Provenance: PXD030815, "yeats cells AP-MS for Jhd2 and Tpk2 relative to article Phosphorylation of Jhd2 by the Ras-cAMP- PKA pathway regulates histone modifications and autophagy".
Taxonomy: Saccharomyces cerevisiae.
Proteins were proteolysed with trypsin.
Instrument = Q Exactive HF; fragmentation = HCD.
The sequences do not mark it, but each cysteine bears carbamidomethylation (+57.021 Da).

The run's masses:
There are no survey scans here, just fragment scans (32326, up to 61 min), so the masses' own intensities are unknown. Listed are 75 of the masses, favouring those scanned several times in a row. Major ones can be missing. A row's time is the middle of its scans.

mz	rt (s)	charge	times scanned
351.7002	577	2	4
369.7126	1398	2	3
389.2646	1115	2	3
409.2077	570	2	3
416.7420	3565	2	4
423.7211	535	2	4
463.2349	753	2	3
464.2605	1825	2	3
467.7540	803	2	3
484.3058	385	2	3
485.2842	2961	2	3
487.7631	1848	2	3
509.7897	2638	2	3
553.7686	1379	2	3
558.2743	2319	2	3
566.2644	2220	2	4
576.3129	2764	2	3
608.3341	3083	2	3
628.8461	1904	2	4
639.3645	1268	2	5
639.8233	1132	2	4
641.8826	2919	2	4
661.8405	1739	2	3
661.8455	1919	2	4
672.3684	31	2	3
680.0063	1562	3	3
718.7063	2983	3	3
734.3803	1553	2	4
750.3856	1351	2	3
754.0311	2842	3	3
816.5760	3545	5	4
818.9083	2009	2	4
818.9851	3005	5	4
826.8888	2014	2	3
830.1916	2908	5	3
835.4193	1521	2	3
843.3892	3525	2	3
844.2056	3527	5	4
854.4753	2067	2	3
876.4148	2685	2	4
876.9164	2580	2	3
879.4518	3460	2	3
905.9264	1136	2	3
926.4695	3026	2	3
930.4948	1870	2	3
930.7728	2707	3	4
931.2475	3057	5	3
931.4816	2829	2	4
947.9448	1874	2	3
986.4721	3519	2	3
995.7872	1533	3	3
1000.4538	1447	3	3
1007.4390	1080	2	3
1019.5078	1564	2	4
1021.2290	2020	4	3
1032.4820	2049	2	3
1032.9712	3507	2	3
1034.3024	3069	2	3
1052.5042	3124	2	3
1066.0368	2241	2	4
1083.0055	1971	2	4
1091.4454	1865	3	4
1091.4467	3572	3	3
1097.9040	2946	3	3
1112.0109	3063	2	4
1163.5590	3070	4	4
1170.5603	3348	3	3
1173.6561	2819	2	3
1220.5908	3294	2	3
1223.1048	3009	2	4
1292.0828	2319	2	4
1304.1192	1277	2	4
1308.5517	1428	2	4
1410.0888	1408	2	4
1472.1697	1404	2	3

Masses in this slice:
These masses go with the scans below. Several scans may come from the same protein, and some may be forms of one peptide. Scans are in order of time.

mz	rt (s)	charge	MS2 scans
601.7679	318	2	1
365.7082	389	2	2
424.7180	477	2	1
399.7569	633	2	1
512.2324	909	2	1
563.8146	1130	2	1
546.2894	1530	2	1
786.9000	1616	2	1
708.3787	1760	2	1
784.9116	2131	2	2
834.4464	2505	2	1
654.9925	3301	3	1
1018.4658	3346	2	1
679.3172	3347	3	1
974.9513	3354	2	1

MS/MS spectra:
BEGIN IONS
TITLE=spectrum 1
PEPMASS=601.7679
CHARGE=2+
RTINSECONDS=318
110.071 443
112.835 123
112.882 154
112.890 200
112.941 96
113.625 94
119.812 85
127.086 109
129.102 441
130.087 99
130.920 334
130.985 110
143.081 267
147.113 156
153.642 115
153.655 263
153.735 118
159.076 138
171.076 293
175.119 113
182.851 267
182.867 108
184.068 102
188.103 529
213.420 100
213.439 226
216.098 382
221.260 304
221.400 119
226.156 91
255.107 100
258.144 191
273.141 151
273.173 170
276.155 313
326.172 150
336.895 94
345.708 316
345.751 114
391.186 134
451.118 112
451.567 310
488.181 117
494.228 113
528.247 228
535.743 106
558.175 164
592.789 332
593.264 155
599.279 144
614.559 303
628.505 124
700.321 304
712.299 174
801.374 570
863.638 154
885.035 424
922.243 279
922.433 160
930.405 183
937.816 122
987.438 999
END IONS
Best hit: NTGETTAHDEK
Reliability: very strong, 99%
Alternatives: none
From: Protein SPA2 (SPA2, P23201)
Fragment annotation: 987.44 (y(9)), 801.37 (y(7)), 188.10 (a(2)), 110.07 (H immonium), 129.10 (y(1)-H2O), 216.10 (b(2)), 276.16 (y(2)), 700.32 (y(6)), 528.25 (y(4)), 258.14 (y(2)-H2O), 930.41 (y(8)), 147.11 (y(1)), 593.26 (parent-NH3²⁺), 599.28 (y(5)), 391.19 (y(3)), 494.23 (y(9)²⁺), 535.74 (y(10)-H2O²⁺), 255.11 (b(3)-H2O), 130.09 (y(1)-NH3)

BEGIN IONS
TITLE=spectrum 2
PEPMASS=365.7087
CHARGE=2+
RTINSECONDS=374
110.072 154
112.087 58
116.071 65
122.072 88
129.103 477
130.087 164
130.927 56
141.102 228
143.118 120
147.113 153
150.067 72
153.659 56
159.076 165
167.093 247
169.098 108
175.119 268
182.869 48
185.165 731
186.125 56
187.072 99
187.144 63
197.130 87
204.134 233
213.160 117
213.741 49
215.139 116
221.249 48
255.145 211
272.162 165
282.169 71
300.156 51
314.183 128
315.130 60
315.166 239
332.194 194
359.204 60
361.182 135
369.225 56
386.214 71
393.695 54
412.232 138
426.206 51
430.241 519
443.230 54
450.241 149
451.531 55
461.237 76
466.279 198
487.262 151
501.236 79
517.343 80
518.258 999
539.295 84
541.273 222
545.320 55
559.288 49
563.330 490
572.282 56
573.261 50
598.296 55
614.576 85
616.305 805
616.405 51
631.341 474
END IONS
Best hit: VLGEQGK
Reliability: weak, 50%
Alternatives: VIGEQGK, weak, 50%
From: Pyruvate kinase 1 (CDC19, P00549) (or a close relative)
Fragment annotation (best match): 518.26 (y(5)), 185.17 (a(2)), 129.10 (y(1)-H2O), 631.34 (y(6)), 315.17 (y(3)-NH3), 204.13 (y(2)), 332.19 (y(3)), 130.09 (y(1)-NH3), 147.11 (y(1)), 314.18 (y(3)-H2O), 213.16 (b(2)), 501.24 (y(5)-NH3), 461.24 (y(4)), 315.13 (internal GEQ), 186.13 (y(2)-H2O), 443.23 (y(4)-H2O), 300.16 (internal LGE)

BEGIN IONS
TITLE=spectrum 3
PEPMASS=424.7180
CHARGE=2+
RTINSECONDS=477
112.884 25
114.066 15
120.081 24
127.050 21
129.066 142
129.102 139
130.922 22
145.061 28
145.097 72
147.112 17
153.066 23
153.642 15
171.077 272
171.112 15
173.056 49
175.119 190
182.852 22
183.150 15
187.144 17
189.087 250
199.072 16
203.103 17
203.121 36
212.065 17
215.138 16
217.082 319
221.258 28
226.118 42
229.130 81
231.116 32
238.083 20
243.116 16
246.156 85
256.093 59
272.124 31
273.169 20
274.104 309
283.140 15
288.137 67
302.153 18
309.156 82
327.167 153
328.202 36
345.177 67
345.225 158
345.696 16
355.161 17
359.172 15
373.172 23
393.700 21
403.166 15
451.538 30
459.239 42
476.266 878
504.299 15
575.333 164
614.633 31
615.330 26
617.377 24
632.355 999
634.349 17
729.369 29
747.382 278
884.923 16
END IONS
Best hit: TDGVMVAR
Reliability: very strong, 99%
Alternatives: none
From: Pyruvate kinase 1 (CDC19, P00549)
Fragment annotation: 632.36 (y(6)), 476.27 (y(4)), 217.08 (b(2)), 274.10 (b(3)), 747.38 (y(7)), 189.09 (a(2)), 175.12 (y(1)), 575.33 (y(5)), 345.23 (y(3)), 246.16 (y(2)), 229.13 (y(2)-NH3), 288.14 (internal GVM), 345.18 (a(4)), 256.09 (b(3)-H2O), 173.06 (internal DG), 459.24 (y(4)-NH3), 328.20 (y(3)-NH3), 203.12 (internal VM-CO), 231.12 (internal VM), 272.12 (internal DGV), 729.37 (y(7)-H2O), 145.06 (internal DG-CO), 615.33 (y(6)-NH3), 373.17 (b(4)), 302.15 (internal MVA), 355.16 (b(4)-H2O), 199.07 (b(2)-H2O), 171.11 (internal VA), 403.17 (internal DGVM)

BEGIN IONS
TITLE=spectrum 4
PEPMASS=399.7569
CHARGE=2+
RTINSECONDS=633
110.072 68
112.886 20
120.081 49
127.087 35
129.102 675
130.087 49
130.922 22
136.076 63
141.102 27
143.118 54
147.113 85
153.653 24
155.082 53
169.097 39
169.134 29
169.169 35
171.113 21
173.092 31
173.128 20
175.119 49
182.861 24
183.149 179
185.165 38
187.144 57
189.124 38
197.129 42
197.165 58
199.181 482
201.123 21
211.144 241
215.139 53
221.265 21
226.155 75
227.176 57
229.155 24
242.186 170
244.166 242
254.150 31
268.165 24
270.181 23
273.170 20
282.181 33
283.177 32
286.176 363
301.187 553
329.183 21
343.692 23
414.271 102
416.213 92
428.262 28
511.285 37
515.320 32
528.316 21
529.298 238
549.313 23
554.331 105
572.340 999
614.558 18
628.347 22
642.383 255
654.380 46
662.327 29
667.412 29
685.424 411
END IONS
Best hit: IIGTIGPK
Reliability: very strong, 99%
Alternatives: none
From: Pyruvate kinase 1 (CDC19, P00549) (or a close relative)
Fragment annotation: 572.34 (y(6)), 129.10 (y(1)-H2O), 301.19 (y(3)), 199.18 (a(2)), 685.42 (y(7)), 244.17 (y(2)), 554.33 (y(6)-H2O), 414.27 (y(4)), 147.11 (y(1)), 226.16 (y(2)-H2O), 187.14 (internal TI-CO), 227.18 (b(2)), 143.12 (internal IG-CO), 155.08 (internal GP), 215.14 (internal TI), 130.09 (y(1)-NH3), 197.13 (internal TI-H2O), 127.09 (internal GP-CO), 515.32 (y(5)), 283.18 (y(3)-H2O), 667.41 (y(7)-H2O), 268.17 (internal IGP), 329.18 (internal GTIG), 171.11 (internal IG)

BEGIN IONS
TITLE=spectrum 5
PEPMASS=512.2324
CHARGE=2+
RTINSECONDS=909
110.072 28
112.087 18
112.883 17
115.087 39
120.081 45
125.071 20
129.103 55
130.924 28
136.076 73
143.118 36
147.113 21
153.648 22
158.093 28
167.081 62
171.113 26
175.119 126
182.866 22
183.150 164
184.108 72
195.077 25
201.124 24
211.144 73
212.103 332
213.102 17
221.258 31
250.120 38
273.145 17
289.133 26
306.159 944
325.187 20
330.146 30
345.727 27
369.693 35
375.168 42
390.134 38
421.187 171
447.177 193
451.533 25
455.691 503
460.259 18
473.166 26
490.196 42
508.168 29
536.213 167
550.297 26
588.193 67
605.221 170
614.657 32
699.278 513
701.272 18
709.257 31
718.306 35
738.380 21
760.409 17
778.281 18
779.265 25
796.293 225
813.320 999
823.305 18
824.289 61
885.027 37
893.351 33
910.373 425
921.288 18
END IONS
Best hit: LPNYDDMR
Reliability: very strong, 99%
Alternatives: none
From: Pyruvate kinase 1 (CDC19, P00549)
Fragment annotation: 813.32 (y(6)), 306.16 (y(2)), 699.28 (y(5)), 455.69 (y(7)²⁺), 910.37 (y(7)), 212.10 (internal PN), 796.29 (y(6)-NH3), 447.18 (y(7)-NH3²⁺), 421.19 (y(3)), 605.22 (internal PNYDD), 536.21 (y(4)), 183.15 (a(2)), 175.12 (y(1)), 136.08 (Y immonium), 211.14 (b(2)), 184.11 (internal PN-CO), 490.20 (internal PNYD), 375.17 (internal PNY), 718.31 (b(6)), 893.35 (y(7)-NH3), 508.17 (internal NYDD), 158.09 (y(1)-NH3), 289.13 (y(2)-NH3), 325.19 (b(3)), 701.27 (b(6)-NH3), 112.09 (R-NH3 immonium)

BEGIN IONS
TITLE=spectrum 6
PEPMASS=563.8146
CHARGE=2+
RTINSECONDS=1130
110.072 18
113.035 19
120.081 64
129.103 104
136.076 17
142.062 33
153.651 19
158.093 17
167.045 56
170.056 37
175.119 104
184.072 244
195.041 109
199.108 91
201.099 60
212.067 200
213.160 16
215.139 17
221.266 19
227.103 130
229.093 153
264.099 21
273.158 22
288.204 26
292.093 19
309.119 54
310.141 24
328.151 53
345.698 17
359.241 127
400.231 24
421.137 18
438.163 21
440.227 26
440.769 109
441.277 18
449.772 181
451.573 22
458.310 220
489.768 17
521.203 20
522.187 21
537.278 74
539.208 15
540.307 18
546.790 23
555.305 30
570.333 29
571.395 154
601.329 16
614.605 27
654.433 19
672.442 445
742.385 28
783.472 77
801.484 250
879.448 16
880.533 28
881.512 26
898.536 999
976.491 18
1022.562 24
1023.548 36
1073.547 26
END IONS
Best hit: NNPETLVALR
Reliability: very strong, 99%
Alternatives: none
From: Pyruvate kinase 1 (CDC19, P00549)
Fragment annotation: 898.54 (y(8)), 672.44 (y(6)), 801.48 (y(7)), 458.31 (y(4)), 212.07 (b(2)-NH3), 449.77 (y(8)²⁺), 571.40 (y(5)), 229.09 (b(2)), 227.10 (internal PE), 359.24 (y(3)), 440.77 (y(8)-H2O²⁺), 175.12 (y(1)), 199.11 (internal PE-CO), 783.47 (y(7)-H2O), 201.10 (a(2)), 309.12 (b(3)-NH3), 328.15 (internal PET), 555.31 (parent-NH3²⁺), 880.53 (y(8)-H2O), 881.51 (y(8)-NH3), 288.20 (y(2)), 310.14 (internal PET-H2O), 438.16 (b(4)-NH3), 654.43 (y(6)-H2O), 540.31 (internal PETLV), 215.14 (internal TL), 158.09 (y(1)-NH3), 213.16 (internal LV), 539.21 (b(5)-NH3)

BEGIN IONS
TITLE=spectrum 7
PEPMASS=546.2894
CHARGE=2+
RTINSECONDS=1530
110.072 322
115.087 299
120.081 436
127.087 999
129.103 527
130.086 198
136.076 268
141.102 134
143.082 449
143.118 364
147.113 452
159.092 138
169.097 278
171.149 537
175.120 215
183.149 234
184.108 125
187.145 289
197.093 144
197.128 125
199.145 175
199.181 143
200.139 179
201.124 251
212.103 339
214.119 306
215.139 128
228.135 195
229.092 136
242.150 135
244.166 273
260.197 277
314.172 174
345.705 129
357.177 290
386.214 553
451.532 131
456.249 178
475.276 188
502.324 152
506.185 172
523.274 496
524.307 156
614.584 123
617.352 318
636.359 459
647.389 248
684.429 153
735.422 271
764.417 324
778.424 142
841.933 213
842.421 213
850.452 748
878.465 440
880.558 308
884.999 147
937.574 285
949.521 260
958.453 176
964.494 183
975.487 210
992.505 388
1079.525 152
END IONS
Best hit: VNNFDEILK
Reliability: very strong, 99%
Alternatives: none
From: Pyruvate kinase 1 (CDC19, P00549)
Fragment annotation: 129.10 (y(1)-H2O), 147.11 (y(1)), 878.47 (y(7)), 120.08 (F immonium), 992.51 (y(8)), 764.42 (y(6)), 617.35 (y(5)), 214.12 (b(2)), 260.20 (y(2)), 975.49 (y(8)-NH3), 130.09 (y(1)-NH3), 506.19 (internal NFDE), 502.32 (y(4)), 197.09 (b(2)-NH3)

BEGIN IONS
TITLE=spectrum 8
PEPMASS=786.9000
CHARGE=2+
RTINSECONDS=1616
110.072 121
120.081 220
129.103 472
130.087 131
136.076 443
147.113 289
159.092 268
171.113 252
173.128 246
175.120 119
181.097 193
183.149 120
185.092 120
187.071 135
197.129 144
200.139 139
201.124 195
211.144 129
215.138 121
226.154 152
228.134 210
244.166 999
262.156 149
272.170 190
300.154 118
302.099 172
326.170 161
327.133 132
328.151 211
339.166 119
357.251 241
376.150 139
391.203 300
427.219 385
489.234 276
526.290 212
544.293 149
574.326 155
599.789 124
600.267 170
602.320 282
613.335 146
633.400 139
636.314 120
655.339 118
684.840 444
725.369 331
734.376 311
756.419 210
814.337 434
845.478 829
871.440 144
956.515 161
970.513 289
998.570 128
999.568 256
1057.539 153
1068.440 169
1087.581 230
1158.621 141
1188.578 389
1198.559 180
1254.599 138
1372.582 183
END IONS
Best hit: IGEDANQPDYLLPK
Reliability: very strong, 99%
Alternatives: none
From: Protein SPA2 (SPA2, P23201)
Fragment annotation: 244.17 (y(2)), 845.48 (y(7)), 129.10 (y(1)-H2O), 136.08 (Y immonium), 147.11 (y(1)), 602.32 (internal PDYLL), 489.23 (internal PDYL), 171.11 (b(2)), 357.25 (y(3)), 1087.58 (y(9)), 302.10 (internal GED), 600.27 (b(6)), 956.52 (y(8)-NH3), 226.15 (y(2)-H2O), 544.29 (y(9)²⁺), 1158.62 (y(10)), 376.15 (internal PDY), 633.40 (y(5)), 130.09 (y(1)-NH3), 300.15 (b(3))

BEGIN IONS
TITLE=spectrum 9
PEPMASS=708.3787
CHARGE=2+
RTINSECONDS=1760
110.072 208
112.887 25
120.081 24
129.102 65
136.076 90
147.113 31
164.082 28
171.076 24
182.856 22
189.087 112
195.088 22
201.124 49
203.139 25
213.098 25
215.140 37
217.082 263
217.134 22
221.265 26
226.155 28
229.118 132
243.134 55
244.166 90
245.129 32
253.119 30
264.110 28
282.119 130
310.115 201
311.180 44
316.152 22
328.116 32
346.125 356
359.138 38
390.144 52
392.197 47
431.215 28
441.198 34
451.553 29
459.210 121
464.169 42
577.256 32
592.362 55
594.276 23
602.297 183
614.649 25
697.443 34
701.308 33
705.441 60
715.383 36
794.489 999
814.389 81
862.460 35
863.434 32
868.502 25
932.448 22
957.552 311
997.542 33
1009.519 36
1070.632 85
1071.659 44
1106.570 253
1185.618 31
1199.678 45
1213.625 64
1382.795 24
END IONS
Best hit: SEELYPGRPLAIA
Reliability: very strong, 99%
Alternatives: none
From: Pyruvate kinase 1 (CDC19, P00549)
Fragment annotation: 794.49 (y(8)), 346.13 (b(3)), 957.55 (y(9)), 217.08 (b(2)), 459.21 (b(4)), 189.09 (a(2)), 136.08 (Y immonium), 1070.63 (y(10)), 1213.63 (b(11)), 243.13 (internal EL), 1199.68 (y(11)), 311.18 (internal PGR), 215.14 (internal EL-CO), 441.20 (b(4)-H2O), 701.31 (b(6)-H2O), 328.12 (b(3)-H2O), 431.22 (a(4)), 203.14 (y(2)), 932.45 (b(8))

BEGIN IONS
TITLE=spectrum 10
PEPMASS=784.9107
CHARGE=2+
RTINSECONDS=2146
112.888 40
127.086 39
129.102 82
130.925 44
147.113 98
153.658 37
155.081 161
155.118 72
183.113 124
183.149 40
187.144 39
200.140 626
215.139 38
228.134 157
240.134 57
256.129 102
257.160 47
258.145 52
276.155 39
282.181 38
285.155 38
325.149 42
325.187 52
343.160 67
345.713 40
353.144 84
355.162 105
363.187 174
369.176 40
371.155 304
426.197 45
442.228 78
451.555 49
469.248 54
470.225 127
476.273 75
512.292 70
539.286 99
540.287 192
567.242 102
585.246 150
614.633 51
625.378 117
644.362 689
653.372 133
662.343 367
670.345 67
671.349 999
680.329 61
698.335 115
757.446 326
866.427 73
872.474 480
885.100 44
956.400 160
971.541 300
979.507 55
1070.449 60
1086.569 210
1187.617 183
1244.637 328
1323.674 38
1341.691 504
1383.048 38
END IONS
Best hit: NLPGTDVDLPALSEK
Reliability: very strong, 99%
Alternatives: none
From: Pyruvate kinase 1 (CDC19, P00549)
Fragment annotation: 671.35 (y(13)²⁺), 644.36 (y(6)), 200.14 (a(2)), 1341.69 (y(13)), 872.47 (y(8)), 662.34 (y(13)-H2O²⁺), 1244.64 (y(12)), 757.45 (y(7)), 371.16 (internal PGTD), 971.54 (y(9)), 1086.57 (y(10)), 1187.62 (y(11)), 363.19 (y(3)), 155.08 (internal PG), 228.13 (b(2)), 470.23 (internal PGTDV), 256.13 (internal PGT), 147.11 (y(1)), 129.10 (y(1)-H2O), 476.27 (y(4)), 680.33 (b(7)-NH3), 325.19 (b(3)), 258.15 (y(2)-H2O), 276.16 (y(2)), 127.09 (internal PG-CO), 282.18 (internal LPA), 1323.67 (y(13)-H2O)

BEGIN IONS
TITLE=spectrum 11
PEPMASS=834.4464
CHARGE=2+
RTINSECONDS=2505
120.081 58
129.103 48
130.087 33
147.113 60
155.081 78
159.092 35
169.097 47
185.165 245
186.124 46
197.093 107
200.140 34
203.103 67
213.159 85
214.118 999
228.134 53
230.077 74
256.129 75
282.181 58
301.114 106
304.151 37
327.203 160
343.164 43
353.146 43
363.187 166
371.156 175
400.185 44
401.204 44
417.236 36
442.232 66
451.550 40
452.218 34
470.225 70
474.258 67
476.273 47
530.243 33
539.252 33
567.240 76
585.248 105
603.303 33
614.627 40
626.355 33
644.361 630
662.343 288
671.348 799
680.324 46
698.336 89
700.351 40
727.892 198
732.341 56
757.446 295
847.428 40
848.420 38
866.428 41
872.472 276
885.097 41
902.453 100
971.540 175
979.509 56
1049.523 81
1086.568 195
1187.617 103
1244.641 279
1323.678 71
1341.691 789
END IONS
Against scan 10, the neutral mass is about 99.07 Da heavier. Shared peaks include scan 10's y(7), y(8), y(9), y(10), y(11), y(12), y(13) and y(13)²⁺. Shifted by that mass: scan 10's b(2) to 327.20 (b(3) here).
Best hit: VNLPGTDVDLPALSEK
Reliability: very strong, 99%
Alternatives: none
From: Pyruvate kinase 1 (CDC19, P00549)
Fragment annotation: 214.12 (b(2)), 671.35 (y(13)²⁺), 1341.69 (y(13)), 644.36 (y(6)), 757.45 (y(7)), 662.34 (y(13)-H2O²⁺), 1244.64 (y(12)), 872.47 (y(8)), 727.89 (y(14)²⁺), 1086.57 (y(10)), 971.54 (y(9)), 371.16 (internal PGTD), 363.19 (y(3)), 327.20 (b(3)), 197.09 (b(2)-NH3), 585.25 (internal PGTDVD), 1187.62 (y(11)), 155.08 (internal PG), 256.13 (internal PGT), 1323.68 (y(13)-H2O), 470.23 (internal PGTDV), 147.11 (y(1)), 282.18 (internal LPA), 228.13 (internal NL), 129.10 (y(1)-H2O), 169.10 (internal PA), 476.27 (y(4)), 680.32 (b(7)-NH3), 186.12 (a(2)), 401.20 (internal ALSE), 200.14 (internal NL-CO), 130.09 (y(1)-NH3), 626.36 (y(6)-H2O)

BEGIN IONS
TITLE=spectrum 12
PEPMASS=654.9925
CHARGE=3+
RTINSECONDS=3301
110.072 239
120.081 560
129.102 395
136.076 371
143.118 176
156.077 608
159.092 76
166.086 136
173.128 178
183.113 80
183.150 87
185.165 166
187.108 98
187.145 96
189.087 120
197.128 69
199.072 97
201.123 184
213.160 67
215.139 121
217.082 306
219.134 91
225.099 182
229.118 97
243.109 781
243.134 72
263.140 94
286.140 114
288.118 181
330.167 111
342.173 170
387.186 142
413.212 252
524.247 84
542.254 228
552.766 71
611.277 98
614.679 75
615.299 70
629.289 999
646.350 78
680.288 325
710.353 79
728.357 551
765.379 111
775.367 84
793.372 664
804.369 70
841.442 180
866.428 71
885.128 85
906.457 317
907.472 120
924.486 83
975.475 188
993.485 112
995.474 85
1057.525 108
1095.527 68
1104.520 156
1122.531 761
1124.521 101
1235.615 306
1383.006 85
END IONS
Best hit: KYGSEDILSELVSEAVSH
Reliability: very strong, 99%
Alternatives: none
From: T-complex protein 1 subunit theta (CCT8, P47079)
Fragment annotation: 629.29 (y(6)), 243.11 (y(2)), 1122.53 (b(10)), 793.37 (b(7)), 156.08 (y(1)), 728.36 (y(7)), 136.08 (Y immonium), 680.29 (b(6)), 906.46 (b(8)), 217.08 (internal SE), 1235.62 (b(11)), 413.21 (y(4)), 110.07 (H immonium), 542.25 (y(5)), 975.48 (b(9)-H2O), 201.12 (internal LS), 225.10 (y(2)-H2O), 288.12 (internal SEA), 841.44 (y(8)), 173.13 (internal LS-CO), 342.17 (y(3)), 185.17 (internal LV-CO), 1104.52 (b(10)-H2O), 387.19 (internal VSEA), 215.14 (internal EL-CO), 189.09 (internal SE-CO), 993.49 (b(9)), 330.17 (internal LSE), 765.38 (a(7)), 1057.53 (y(10)), 611.28 (y(6)-H2O), 187.11 (internal VS), 199.07 (internal SE-H2O), 229.12 (internal DI), 524.25 (y(5)-H2O), 775.37 (b(7)-H2O), 183.11 (internal LS-H2O), 710.35 (y(7)-H2O), 243.13 (internal EL), 552.77 (b(10)-H2O²⁺), 213.16 (internal LV)

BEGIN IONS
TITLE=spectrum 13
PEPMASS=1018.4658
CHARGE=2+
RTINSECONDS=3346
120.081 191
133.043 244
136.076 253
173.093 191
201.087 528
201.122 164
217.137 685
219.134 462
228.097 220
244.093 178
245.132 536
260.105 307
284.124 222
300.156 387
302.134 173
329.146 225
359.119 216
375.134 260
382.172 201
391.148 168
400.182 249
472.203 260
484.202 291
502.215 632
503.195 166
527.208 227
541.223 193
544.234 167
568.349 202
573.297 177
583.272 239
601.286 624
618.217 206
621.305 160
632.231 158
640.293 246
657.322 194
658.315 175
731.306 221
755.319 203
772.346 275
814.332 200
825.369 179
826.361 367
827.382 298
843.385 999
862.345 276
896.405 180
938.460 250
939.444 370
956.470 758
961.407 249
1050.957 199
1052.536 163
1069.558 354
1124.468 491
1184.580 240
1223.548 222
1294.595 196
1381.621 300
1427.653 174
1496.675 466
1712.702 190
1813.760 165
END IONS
Best hit: AEVSDVGNAILDGADCVMLS
Reliability: very strong, 99%
Alternatives: none
From: Pyruvate kinase 1 (CDC19, P00549)
Fragment annotation: 843.39 (b(9)), 956.47 (b(10)), 217.14 (internal ML-CO), 502.22 (b(5)), 601.29 (b(6)), 245.13 (internal ML), 201.09 (b(2)), 219.13 (y(2)), 300.16 (b(3)), 939.44 (b(10)-NH3), 826.36 (b(9)-NH3), 1069.56 (b(11)), 260.11 (internal CV), 484.20 (b(5)-H2O), 772.35 (b(8)), 375.13 (internal DCV), 938.46 (b(10)-H2O), 640.29 (b(7)-H2O), 133.04 (C(cam) immonium), 1184.58 (b(12)), 583.27 (b(6)-H2O), 284.12 (internal VSD-H2O), 359.12 (internal DGAD), 755.32 (b(8)-NH3), 173.09 (a(2)), 825.37 (b(9)-H2O), 244.09 (internal DGA), 1427.65 (b(15)), 302.13 (internal VSD), 391.15 (internal CVM), 201.12 (y(2)-H2O), 1052.54 (b(11)-NH3)

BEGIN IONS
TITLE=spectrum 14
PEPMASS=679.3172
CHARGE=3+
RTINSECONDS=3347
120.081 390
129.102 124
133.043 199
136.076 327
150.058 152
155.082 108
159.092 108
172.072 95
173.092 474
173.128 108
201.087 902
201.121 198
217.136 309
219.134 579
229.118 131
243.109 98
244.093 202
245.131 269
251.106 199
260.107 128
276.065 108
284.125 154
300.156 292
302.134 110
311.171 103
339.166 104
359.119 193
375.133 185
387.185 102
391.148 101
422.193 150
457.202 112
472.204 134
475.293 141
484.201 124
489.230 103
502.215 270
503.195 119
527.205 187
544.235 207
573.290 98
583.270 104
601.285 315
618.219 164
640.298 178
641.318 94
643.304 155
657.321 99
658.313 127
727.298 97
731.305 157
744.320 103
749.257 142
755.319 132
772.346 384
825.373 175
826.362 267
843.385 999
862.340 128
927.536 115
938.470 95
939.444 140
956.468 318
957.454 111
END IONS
Same neutral mass as scan 13, in a different charge state and at about the same time. Recurring here: scan 13's b(2), b(3), b(5), b(6), b(8), b(9), b(10) and y(2).
Best hit: AEVSDVGNAILDGADCVMLS
Reliability: very strong, 99%
Alternatives: none
From: Pyruvate kinase 1 (CDC19, P00549)
Fragment annotation: 843.39 (b(9)), 201.09 (b(2)), 219.13 (y(2)), 173.09 (a(2)), 772.35 (b(8)), 956.47 (b(10)), 601.29 (b(6)), 217.14 (internal ML-CO), 300.16 (b(3)), 502.22 (b(5)), 245.13 (internal ML), 826.36 (b(9)-NH3), 244.09 (internal DGA), 133.04 (C(cam) immonium), 201.12 (y(2)-H2O), 359.12 (internal DGAD), 375.13 (internal DCV), 640.30 (b(7)-H2O), 825.37 (b(9)-H2O), 284.13 (internal VSD-H2O), 939.44 (b(10)-NH3), 755.32 (b(8)-NH3), 229.12 (internal EV), 260.11 (internal CV), 658.31 (b(7)), 484.20 (b(5)-H2O), 302.13 (internal VSD), 276.07 (internal DC), 583.27 (b(6)-H2O), 387.19 (b(4)), 391.15 (internal CVM), 573.29 (a(6)), 243.11 (internal GNA), 172.07 (internal GN)

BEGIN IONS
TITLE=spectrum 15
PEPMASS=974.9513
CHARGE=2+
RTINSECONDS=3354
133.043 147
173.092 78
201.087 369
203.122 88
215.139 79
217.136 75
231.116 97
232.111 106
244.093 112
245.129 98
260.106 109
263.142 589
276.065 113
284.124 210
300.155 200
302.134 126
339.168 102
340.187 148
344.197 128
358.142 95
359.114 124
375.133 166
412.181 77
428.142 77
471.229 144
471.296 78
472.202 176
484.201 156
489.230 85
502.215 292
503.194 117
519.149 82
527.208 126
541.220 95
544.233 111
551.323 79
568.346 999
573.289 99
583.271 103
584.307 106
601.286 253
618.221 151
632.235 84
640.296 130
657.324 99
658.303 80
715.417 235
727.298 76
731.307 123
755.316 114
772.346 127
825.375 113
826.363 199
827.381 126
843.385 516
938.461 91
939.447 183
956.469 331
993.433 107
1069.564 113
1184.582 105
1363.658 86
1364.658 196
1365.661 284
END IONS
Compared with scan 13, the neutral mass is about 87.03 Da lighter. Recurring here: scan 13's b(3), b(5), b(6), b(8), b(9), b(10), b(11) and b(12).
Best hit: AEVSDVGNAILDGADCVML
Reliability: very strong, 99%
Alternatives: none
From: Pyruvate kinase 1 (CDC19, P00549)
Fragment annotation: 263.14 (y(2)), 843.39 (b(9)), 201.09 (b(2)), 956.47 (b(10)), 502.22 (b(5)), 601.29 (b(6)), 284.12 (internal VSD-H2O), 300.16 (b(3)), 826.36 (b(9)-NH3), 939.45 (b(10)-NH3), 375.13 (internal DCV), 484.20 (b(5)-H2O), 133.04 (C(cam) immonium), 640.30 (b(7)-H2O), 772.35 (b(8)), 302.13 (internal VSD), 755.32 (b(8)-NH3), 1069.56 (b(11)), 276.07 (internal DC), 825.38 (b(9)-H2O), 244.09 (internal DGA), 260.11 (internal CV), 993.43 (y(9)), 232.11 (internal CV-CO), 1184.58 (b(12)), 583.27 (b(6)-H2O), 573.29 (a(6)), 231.12 (internal VM), 938.46 (b(10)-H2O), 203.12 (internal VM-CO), 658.30 (b(7)), 173.09 (a(2))

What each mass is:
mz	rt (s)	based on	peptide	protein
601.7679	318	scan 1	NTGETTAHDEK	SPA2
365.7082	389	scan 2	VLGEQGK (I or L uncertain)	CDC19 (or a close relative)
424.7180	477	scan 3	TDGVMVAR	CDC19
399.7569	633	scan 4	IIGTIGPK	CDC19 (or a close relative)
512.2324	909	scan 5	LPNYDDMR	CDC19
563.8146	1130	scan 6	NNPETLVALR	CDC19
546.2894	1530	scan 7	VNNFDEILK	CDC19
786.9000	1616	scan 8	IGEDANQPDYLLPK	SPA2
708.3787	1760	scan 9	SEELYPGRPLAIA	CDC19
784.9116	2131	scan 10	NLPGTDVDLPALSEK	CDC19
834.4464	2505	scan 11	VNLPGTDVDLPALSEK	CDC19
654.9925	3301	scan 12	KYGSEDILSELVSEAVSH	CCT8
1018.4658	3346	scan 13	AEVSDVGNAILDGADCVMLS	CDC19
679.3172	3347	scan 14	AEVSDVGNAILDGADCVMLS	CDC19
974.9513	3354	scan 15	AEVSDVGNAILDGADCVML	CDC19

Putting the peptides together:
- Scans 1 and 8: 2 peptides of Protein SPA2 (SPA2, P23201). These scans cover residues 71-84 and 1250-1260 of its 1466 residues.
- Scans 2, 3, 4, 5, 6, 7, 9, 10, 11, 13, 14 and 15: 11 peptides of Pyruvate kinase 1 (CDC19, P00549). These scans cover residues 23-30, 32-41, 70-82, 179-194, 227-233, 247-255, 257-264, 313-332 and 362-369 of its 500 residues. 2 of the peptides could also come from a close relative.